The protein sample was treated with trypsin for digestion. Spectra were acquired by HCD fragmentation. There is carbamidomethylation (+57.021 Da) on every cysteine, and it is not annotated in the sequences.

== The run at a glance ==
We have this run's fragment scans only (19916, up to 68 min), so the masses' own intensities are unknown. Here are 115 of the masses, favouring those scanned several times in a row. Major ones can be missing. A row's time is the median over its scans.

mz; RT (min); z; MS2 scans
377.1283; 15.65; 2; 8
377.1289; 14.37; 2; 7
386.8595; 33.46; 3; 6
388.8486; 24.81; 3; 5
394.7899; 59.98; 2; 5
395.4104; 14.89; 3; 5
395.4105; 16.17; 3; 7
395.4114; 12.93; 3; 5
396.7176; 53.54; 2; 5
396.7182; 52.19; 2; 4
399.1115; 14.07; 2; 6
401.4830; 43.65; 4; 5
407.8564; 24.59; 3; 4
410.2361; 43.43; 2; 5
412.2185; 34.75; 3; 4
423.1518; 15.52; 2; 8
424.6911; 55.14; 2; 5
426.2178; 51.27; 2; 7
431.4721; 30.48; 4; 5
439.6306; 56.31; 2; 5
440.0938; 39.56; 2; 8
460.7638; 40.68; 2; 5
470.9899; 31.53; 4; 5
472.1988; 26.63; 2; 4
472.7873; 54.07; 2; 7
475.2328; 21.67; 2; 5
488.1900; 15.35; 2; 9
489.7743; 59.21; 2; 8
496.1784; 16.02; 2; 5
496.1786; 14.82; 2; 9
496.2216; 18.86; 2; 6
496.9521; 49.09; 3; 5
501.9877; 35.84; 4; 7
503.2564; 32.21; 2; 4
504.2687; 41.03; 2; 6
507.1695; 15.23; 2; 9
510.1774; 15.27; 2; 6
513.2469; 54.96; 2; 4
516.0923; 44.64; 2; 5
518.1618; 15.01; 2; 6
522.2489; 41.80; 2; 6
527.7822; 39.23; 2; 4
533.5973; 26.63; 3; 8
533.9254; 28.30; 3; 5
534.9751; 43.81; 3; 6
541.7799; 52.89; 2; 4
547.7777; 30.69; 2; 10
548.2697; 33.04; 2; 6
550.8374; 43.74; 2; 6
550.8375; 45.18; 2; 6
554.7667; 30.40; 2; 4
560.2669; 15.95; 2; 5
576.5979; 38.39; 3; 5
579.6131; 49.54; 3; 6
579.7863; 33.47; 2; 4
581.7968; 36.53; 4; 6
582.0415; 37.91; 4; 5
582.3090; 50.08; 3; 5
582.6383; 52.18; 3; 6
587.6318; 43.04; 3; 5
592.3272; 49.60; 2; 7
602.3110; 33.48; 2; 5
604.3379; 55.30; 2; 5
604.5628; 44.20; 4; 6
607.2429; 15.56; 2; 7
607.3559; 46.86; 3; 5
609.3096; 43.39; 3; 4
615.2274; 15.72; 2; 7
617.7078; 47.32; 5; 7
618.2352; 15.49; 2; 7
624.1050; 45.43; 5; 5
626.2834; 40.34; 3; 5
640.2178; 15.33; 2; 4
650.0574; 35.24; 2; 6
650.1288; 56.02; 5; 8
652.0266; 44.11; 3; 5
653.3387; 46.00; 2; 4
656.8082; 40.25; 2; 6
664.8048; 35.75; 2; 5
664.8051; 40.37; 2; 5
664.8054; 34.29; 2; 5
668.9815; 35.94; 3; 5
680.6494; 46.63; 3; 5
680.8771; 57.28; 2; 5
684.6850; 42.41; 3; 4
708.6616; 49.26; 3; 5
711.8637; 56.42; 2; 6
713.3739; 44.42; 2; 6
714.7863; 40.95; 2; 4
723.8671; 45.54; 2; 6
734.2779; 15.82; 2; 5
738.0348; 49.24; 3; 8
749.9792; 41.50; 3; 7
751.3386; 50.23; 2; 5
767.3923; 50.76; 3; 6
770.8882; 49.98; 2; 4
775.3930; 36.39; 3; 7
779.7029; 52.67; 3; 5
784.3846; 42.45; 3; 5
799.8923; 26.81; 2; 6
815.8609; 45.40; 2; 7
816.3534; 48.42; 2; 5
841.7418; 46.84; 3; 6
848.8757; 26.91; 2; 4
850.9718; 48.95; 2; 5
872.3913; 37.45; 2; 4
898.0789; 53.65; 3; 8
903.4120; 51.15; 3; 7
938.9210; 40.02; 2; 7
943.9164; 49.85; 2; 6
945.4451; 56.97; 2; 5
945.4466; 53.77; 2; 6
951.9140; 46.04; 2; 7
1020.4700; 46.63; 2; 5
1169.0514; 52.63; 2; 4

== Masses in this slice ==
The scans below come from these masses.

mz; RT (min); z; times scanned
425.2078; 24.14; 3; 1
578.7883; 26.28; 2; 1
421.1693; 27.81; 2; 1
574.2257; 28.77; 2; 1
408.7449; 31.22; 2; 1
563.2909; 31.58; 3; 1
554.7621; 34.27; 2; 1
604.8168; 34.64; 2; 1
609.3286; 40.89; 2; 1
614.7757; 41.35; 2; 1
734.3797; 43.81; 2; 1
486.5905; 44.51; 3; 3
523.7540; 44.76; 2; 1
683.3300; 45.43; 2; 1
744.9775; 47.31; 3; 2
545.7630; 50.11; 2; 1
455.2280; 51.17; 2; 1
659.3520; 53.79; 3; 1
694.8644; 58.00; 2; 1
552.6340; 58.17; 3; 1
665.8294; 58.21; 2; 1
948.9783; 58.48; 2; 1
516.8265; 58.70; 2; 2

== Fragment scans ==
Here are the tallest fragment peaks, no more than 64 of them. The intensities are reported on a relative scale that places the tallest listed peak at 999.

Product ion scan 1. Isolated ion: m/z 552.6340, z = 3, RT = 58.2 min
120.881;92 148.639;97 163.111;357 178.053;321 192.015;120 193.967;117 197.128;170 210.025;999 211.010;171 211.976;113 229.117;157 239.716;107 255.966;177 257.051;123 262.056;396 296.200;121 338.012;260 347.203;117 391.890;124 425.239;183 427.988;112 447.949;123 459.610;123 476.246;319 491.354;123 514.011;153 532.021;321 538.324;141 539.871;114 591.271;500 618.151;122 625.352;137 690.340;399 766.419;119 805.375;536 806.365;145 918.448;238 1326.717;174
Best match: LSPVVEILDVDEATR
Reliability: 0.99
Ions assigned:
- 347.203: y3
- 425.239: int(PVVE)
- 476.246: y4
- 538.324: int(PVVEI)
- 591.271: y5
- 625.352: b6
- 690.340: y6
- 805.375: y7
- 918.448: y8

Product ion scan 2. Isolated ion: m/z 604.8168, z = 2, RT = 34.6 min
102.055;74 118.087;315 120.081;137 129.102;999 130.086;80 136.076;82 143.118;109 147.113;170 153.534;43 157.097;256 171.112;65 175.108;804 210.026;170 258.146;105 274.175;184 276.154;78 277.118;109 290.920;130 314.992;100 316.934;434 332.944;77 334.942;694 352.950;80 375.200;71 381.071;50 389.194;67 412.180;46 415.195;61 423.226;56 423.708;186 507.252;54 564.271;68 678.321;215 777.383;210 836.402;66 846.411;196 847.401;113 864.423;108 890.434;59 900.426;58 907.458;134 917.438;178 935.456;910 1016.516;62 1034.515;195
Best match: KYSQGNVSAVGV
Reliability: 0.99
Ions assigned:
- 118.087: y1
- 136.076: immonium Y
- 143.118: int(AV-CO)
- 157.097: y2-H2O
- 171.112: int(AV)
- 175.108: y2
- 258.146: int(VSA)
- 274.175: y3
- 389.194: b7^2
- 423.708: b8-H2O^2
- 507.252: b4
- 564.271: b5
- 678.321: b6
- 777.383: b7
- 846.411: b8-H2O
- 847.401: b8-NH3
- 864.423: b8
- 900.426: y10-NH3
- 907.458: a9
- 917.438: b9-H2O
- 935.456: b9
- 1016.516: b10-H2O
- 1034.515: b10

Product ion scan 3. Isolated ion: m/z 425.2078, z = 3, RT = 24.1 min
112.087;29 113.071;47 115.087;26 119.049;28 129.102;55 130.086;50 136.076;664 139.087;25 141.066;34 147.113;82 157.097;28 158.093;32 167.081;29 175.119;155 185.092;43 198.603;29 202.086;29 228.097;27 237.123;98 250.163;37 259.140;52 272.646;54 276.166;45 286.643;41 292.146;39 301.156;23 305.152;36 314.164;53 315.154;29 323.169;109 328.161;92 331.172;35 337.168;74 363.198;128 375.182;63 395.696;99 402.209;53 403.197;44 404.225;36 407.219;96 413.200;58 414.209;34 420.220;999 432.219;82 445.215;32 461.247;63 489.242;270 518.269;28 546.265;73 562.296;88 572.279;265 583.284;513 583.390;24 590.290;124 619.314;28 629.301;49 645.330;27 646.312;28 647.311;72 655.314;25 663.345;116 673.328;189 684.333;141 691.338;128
Best match: RSSTGTTYGSTR
Reliability: 0.99
Ions assigned:
- 112.087: immonium R-NH3
- 136.076: immonium Y
- 158.093: y1-NH3
- 175.119: y1
- 259.140: y2-NH3
- 276.166: y2
- 286.643: b6-H2O^2
- 292.146: y5^2
- 315.154: y9^3
- 331.172: b3
- 337.168: b7-H2O^2
- 363.198: y3
- 402.209: y4-H2O
- 403.197: y4-NH3
- 404.225: a4
- 414.209: b4-H2O
- 420.220: y4
- 432.219: b4
- 461.247: a5
- 489.242: b5
- 562.296: a6
- 572.279: b6-H2O
- 583.284: y5
- 590.290: b6
- 663.345: a7
- 673.328: b7-H2O
- 684.333: y6
- 691.338: b7

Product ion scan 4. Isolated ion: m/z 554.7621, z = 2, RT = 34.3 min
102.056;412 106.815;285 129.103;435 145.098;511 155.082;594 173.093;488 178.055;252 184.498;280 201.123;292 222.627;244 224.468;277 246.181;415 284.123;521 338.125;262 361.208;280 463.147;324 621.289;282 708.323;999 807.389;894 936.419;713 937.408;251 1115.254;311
Best match: ATEVSMEDVK
Reliability: 0.99
Ions assigned:
- 102.056: immonium E
- 129.103: y1-H2O
- 145.098: a2
- 155.082: b2-H2O
- 173.093: b2
- 246.181: y2
- 284.123: b3-H2O
- 361.208: y3
- 463.147: int(SMED)
- 621.289: y5
- 708.323: y6
- 807.389: y7
- 936.419: y8

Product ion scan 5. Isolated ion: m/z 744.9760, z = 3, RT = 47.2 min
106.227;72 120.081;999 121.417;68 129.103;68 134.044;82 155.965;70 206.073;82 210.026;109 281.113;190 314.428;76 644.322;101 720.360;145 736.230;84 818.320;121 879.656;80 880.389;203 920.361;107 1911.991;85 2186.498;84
Best match: KKEEEPEESDDDM(ox)GFGLFD
Reliability: 0.90
Ions assigned:
- 120.081: immonium F
- 129.103: b2^2
- 134.044: y1
- 281.113: y2
- 644.322: b5
- 818.320: b14^2
- 920.361: b16^2

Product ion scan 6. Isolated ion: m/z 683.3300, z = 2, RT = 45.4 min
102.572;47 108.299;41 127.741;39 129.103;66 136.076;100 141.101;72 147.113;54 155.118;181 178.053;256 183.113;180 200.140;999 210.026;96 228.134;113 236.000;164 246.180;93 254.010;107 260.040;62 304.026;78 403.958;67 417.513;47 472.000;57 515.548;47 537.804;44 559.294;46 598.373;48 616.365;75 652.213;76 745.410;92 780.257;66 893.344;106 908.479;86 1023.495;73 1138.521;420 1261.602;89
Best match: NIDDYEEQLVK
Reliability: 0.99
Ions assigned:
- 129.103: y1-H2O
- 136.076: immonium Y
- 147.113: y1
- 200.140: a2
- 228.134: b2
- 246.180: y2
- 616.365: y5
- 745.410: y6
- 908.479: y7
- 1023.495: y8
- 1138.521: y9

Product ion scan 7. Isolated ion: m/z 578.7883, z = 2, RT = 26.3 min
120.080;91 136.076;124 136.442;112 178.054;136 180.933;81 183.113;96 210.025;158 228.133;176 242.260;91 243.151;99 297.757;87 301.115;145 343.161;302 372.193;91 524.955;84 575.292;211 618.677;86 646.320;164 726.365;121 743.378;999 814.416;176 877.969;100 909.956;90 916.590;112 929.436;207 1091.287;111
Best match: LNDAPAGSGGAAR
Reliability: 0.90
Ions assigned:
- 228.133: b2
- 301.115: int(NDA)
- 343.161: b3
- 372.193: y9^2
- 575.292: y7
- 646.320: y8
- 743.378: y9
- 814.416: y10
- 929.436: y11

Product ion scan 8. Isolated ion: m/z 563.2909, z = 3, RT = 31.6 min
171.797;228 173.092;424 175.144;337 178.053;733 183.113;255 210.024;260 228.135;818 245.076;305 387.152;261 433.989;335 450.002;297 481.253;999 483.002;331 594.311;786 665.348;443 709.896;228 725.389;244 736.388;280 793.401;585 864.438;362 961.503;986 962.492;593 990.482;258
Best match: GAVLAADEPAGAAPQHGR
Reliability: 0.90
Ions assigned:
- 228.135: b3
- 245.076: int(DE)
- 387.152: int(AADE)
- 481.253: y10^2
- 594.311: y5
- 665.348: y6
- 736.388: y7
- 793.401: y8
- 864.438: y9
- 961.503: y10

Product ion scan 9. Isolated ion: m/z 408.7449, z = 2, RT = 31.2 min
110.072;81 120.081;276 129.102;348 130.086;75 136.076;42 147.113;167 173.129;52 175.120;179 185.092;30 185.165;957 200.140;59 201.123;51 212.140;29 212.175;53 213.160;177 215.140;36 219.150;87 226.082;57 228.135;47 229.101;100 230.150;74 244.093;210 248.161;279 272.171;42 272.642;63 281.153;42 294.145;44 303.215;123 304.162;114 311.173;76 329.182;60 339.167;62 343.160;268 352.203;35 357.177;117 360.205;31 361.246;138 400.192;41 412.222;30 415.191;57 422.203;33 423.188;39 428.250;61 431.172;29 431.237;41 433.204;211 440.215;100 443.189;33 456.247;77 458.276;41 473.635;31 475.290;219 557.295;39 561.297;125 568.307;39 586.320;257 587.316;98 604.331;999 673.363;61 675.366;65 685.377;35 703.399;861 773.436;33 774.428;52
Best match: IVENLTK
Reliability: 0.98
Ions assigned:
- 129.102: y1-H2O
- 130.086: y1-NH3
- 147.113: y1
- 185.165: a2
- 200.140: int(NL-CO)
- 213.160: b2
- 215.140: int(LT)
- 226.082: int(EN-H2O)
- 228.135: int(NL)
- 230.150: y2-H2O
- 244.093: int(EN)
- 248.161: y2
- 311.173: int(NLT-H2O)
- 329.182: int(NLT)
- 339.167: int(ENL-H2O)
- 343.160: int(VEN)
- 352.203: y6^2
- 357.177: int(ENL)
- 361.246: y3
- 428.250: a4
- 456.247: b4
- 475.290: y4
- 586.320: y5-H2O
- 604.331: y5
- 703.399: y6

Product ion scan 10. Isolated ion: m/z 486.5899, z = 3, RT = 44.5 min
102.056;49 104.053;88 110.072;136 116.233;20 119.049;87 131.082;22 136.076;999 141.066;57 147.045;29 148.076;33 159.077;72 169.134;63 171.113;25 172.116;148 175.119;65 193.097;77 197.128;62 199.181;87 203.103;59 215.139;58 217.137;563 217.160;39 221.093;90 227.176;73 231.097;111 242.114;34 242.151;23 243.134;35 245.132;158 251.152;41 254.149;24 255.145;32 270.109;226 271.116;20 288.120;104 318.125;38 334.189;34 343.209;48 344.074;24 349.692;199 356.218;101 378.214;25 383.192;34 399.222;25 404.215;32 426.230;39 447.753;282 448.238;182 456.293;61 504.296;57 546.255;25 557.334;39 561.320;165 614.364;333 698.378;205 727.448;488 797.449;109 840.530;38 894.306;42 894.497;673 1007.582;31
Best match: YGTEIPVHILCR
Reliability: 0.99
Ions assigned:
- 102.056: immonium E
- 110.072: immonium H
- 131.082: int(GT-CO)
- 136.076: immonium Y
- 141.066: int(GT-H2O)
- 159.077: int(GT)
- 169.134: int(PV-CO)
- 175.119: y1
- 193.097: a2
- 197.128: int(PV)
- 199.181: int(IL-CO)
- 203.103: int(TE-CO)
- 215.139: int(EI-CO)
- 221.093: b2
- 227.176: int(IL)
- 231.097: int(TE)
- 243.134: int(EI)
- 251.152: int(HI)
- 270.109: int(GTE-H2O)
- 288.120: int(GTE)
- 318.125: y2-NH3
- 334.189: int(PVH)
- 349.692: y5^2
- 399.222: y6^2
- 447.753: y7^2
- 448.238: y3
- 504.296: y8^2
- 546.255: b5-H2O
- 561.320: y4
- 698.378: y5
- 797.449: y6
- 894.497: y7
- 1007.582: y8

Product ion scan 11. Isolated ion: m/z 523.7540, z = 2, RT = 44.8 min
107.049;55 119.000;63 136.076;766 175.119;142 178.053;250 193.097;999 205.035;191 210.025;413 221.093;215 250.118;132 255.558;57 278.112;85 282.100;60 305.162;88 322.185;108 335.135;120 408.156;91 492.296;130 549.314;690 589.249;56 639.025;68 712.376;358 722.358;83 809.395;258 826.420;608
Best match: GYNYGGIFR
Reliability: 0.99
Ions assigned:
- 136.076: immonium Y
- 175.119: y1
- 193.097: a2
- 221.093: b2
- 250.118: int(YN-CO)
- 278.112: int(YN)
- 305.162: y2-NH3
- 322.185: y2
- 335.135: b3
- 492.296: y4
- 549.314: y5
- 712.376: y6
- 809.395: y7-NH3
- 826.420: y7

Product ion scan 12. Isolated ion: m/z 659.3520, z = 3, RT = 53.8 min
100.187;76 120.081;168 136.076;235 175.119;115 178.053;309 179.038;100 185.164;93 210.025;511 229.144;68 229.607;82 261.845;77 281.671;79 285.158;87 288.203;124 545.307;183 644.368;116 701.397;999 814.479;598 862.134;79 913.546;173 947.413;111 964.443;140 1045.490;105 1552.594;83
Best match: Q(deam)TLERGYDVVLGVQEIR
Reliability: 0.90
Ions assigned:
- 136.076: immonium Y
- 175.119: y1
- 285.158: int(GVQ)
- 288.203: y2
- 545.307: y4
- 644.368: y5
- 701.397: y6
- 814.479: y7
- 913.546: y8
- 947.413: b8-NH3
- 964.443: b8
- 1045.490: b9-H2O

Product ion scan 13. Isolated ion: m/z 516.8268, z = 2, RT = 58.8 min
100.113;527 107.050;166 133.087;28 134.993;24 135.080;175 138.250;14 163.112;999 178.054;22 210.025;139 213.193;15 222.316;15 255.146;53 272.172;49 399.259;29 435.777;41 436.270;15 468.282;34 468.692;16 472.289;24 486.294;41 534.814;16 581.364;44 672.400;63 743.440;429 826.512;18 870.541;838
Best match: no peptide assigned

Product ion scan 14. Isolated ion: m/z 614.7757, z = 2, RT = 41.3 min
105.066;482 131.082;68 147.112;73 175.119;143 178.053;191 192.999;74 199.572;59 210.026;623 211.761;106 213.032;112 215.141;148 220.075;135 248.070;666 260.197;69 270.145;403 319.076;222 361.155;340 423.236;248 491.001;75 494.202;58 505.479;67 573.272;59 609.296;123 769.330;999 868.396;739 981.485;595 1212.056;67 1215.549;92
Best match: SCLVCADTFR
Reliability: 0.99
Ions assigned:
- 175.119: y1
- 220.075: a2
- 248.070: b2
- 361.155: b3
- 423.236: y3
- 609.296: y5
- 769.330: y6
- 868.396: y7
- 981.485: y8

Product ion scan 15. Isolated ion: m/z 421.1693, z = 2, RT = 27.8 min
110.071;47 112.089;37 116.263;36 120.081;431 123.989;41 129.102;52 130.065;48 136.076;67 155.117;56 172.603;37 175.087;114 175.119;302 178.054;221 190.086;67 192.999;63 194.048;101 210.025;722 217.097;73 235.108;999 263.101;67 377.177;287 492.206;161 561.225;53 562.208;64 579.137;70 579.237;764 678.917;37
Best match: DFSDSDR
Reliability: 0.80
Ions assigned:
- 120.081: immonium F
- 175.119: y1
- 235.108: a2
- 263.101: b2
- 377.177: y3
- 492.206: y4
- 561.225: y5-H2O
- 562.208: y5-NH3
- 579.237: y5

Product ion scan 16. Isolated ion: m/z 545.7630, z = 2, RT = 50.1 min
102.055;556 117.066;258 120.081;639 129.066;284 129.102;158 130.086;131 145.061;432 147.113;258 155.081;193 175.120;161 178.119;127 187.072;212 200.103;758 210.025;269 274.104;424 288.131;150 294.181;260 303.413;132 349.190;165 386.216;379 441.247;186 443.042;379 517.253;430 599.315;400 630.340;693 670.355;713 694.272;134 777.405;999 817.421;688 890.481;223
Best match: SGEFASAFFK
Reliability: 0.99
Ions assigned:
- 102.055: immonium E
- 117.066: a2
- 120.081: immonium F
- 129.102: y1-H2O
- 130.086: y1-NH3
- 145.061: b2
- 147.113: y1
- 187.072: int(GE)
- 274.104: b3
- 294.181: y2
- 441.247: y3
- 599.315: y5
- 670.355: y6
- 817.421: y7
Looks chimeric with: GAALFLMPNR/2 at m/z 545.30, with b2 129.066, y1 175.120, b3 200.103, y3 386.216, y4 517.253, y5 630.340, y6 777.405

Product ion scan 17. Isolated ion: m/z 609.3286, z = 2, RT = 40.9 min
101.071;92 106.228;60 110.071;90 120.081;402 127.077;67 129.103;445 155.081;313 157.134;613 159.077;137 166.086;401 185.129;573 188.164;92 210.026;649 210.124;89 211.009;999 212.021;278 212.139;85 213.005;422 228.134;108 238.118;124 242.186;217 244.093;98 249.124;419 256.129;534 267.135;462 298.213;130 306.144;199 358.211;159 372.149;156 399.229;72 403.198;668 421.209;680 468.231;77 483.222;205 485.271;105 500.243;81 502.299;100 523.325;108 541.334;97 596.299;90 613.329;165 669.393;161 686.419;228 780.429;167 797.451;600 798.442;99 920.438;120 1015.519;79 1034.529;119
Best match: ALLKDQQPGTF
Reliability: 0.99
Ions assigned:
- 101.071: immonium Q
- 120.081: immonium F
- 155.081: int(PG)
- 157.134: a2
- 159.077: int(GT)
- 166.086: y1
- 185.129: b2
- 238.118: int(PGT-H2O)
- 242.186: int(LK)
- 244.093: int(DQ)
- 249.124: y2-H2O
- 256.129: int(PGT)
- 267.135: y2
- 298.213: b3
- 306.144: y3-H2O
- 372.149: int(DQQ)
- 399.229: b7^2
- 403.198: y4-H2O
- 421.209: y4
- 485.271: int(LKDQ)
- 500.243: int(KDQQ)
- 523.325: b5-H2O
- 541.334: b5
- 669.393: b6
- 780.429: b7-NH3
- 797.451: b7
- 1015.519: y9-H2O

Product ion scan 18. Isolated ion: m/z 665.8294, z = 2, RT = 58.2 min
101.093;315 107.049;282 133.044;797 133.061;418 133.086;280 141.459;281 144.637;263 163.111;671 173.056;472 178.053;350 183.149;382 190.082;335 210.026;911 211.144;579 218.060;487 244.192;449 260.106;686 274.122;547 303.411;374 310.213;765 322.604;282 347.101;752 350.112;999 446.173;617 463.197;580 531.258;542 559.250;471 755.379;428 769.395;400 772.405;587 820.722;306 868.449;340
Best match: VCEGIPIVLCGN
Reliability: 0.99
Ions assigned:
- 133.044: immonium C(cam)
- 133.061: y1
- 173.056: y2-NH3
- 190.082: y2
- 260.106: b2
- 310.213: int(PIV)
- 347.101: int(CEG)
- 350.112: y3
- 446.173: b4
- 463.197: y4
- 531.258: a5
- 559.250: b5
- 755.379: y7-NH3
- 769.395: b7
- 772.405: y7
- 868.449: b8

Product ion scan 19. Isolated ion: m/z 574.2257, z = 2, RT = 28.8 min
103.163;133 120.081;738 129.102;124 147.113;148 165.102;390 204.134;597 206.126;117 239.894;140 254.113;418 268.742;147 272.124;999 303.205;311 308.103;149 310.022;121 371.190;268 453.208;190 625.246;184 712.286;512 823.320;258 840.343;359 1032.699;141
Best match: FCQSGDYDR
Reliability: 0.99
Ions assigned:
- 120.081: immonium F
- 308.103: b2
- 453.208: y3
- 625.246: y5
- 712.286: y6
- 823.320: y7-NH3
- 840.343: y7

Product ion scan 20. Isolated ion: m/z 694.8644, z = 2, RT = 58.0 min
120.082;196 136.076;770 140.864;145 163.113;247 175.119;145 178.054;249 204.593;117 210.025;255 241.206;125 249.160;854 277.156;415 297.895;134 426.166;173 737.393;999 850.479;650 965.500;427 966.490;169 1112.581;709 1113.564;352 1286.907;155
Best match: LYFDIGTLYQR
Reliability: 0.99
Ions assigned:
- 120.082: immonium F
- 136.076: immonium Y
- 175.119: y1
- 249.160: a2
- 277.156: b2
- 426.166: int(YFD)
- 737.393: y6
- 850.479: y7
- 965.500: y8
- 1112.581: y9

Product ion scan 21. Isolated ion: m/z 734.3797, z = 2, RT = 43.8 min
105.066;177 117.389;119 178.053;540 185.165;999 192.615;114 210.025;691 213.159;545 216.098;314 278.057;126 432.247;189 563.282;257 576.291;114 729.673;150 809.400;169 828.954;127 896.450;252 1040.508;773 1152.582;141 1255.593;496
Best match: LVSQGSSFVMEGVK
Reliability: 0.90
Ions assigned:
- 185.165: a2
- 213.159: b2
- 216.098: int(SQ)
- 432.247: y4
- 563.282: y5
- 896.450: y8
- 1040.508: y10
- 1255.593: y12

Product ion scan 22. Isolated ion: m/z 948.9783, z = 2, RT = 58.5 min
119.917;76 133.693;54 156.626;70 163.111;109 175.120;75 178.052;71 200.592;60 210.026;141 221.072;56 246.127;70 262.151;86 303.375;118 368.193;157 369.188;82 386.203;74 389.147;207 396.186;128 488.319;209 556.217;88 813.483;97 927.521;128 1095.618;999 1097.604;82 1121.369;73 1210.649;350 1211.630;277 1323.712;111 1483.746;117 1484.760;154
Best match: EAGGVCIDPAGGPLDLLSR
Reliability: 0.99
Ions assigned:
- 175.120: y1
- 262.151: y2
- 389.147: int(CID)
- 396.186: b5-H2O
- 488.319: y4
- 556.217: b6-H2O
- 813.483: y7
- 927.521: y9
- 1095.618: y11
- 1210.649: y12
- 1323.712: y13
- 1483.746: y14
- 1484.760: y14 isotope

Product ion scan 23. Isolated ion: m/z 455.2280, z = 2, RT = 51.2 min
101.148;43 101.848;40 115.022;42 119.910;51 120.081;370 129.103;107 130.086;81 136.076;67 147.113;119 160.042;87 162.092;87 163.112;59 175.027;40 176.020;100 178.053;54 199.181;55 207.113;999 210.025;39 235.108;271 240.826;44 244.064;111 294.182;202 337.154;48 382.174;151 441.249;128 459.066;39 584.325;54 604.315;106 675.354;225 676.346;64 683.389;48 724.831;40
Best match: SFAYFFK
Reliability: 0.99
Ions assigned:
- 120.081: immonium F
- 129.103: y1-H2O
- 130.086: y1-NH3
- 136.076: immonium Y
- 147.113: y1
- 207.113: a2
- 235.108: b2
- 294.182: y2
- 382.174: int(FAY)
- 441.249: y3
- 604.315: y4
- 675.354: y5

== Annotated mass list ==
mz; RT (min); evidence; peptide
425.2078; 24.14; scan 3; RSSTGTTYGSTR
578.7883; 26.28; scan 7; LNDAPAGSGGAAR
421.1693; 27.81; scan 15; DFSDSDR (uncertain)
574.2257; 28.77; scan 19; FCQSGDYDR
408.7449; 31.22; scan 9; IVENLTK
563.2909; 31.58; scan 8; GAVLAADEPAGAAPQHGR
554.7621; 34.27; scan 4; ATEVSMEDVK
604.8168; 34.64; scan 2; KYSQGNVSAVGV
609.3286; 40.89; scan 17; ALLKDQQPGTF
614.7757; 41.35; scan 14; SCLVCADTFR
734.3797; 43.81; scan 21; LVSQGSSFVMEGVK
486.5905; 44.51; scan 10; YGTEIPVHILCR
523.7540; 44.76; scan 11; GYNYGGIFR
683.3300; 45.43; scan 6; NIDDYEEQLVK
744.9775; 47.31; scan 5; KKEEEPEESDDDM(ox)GFGLFD
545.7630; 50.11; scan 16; SGEFASAFFK
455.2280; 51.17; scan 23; SFAYFFK
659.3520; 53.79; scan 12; Q(deam)TLERGYDVVLGVQEIR
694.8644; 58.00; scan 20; LYFDIGTLYQR
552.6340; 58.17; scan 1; LSPVVEILDVDEATR
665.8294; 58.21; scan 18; VCEGIPIVLCGN
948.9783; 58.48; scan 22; EAGGVCIDPAGGPLDLLSR
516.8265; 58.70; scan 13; unknown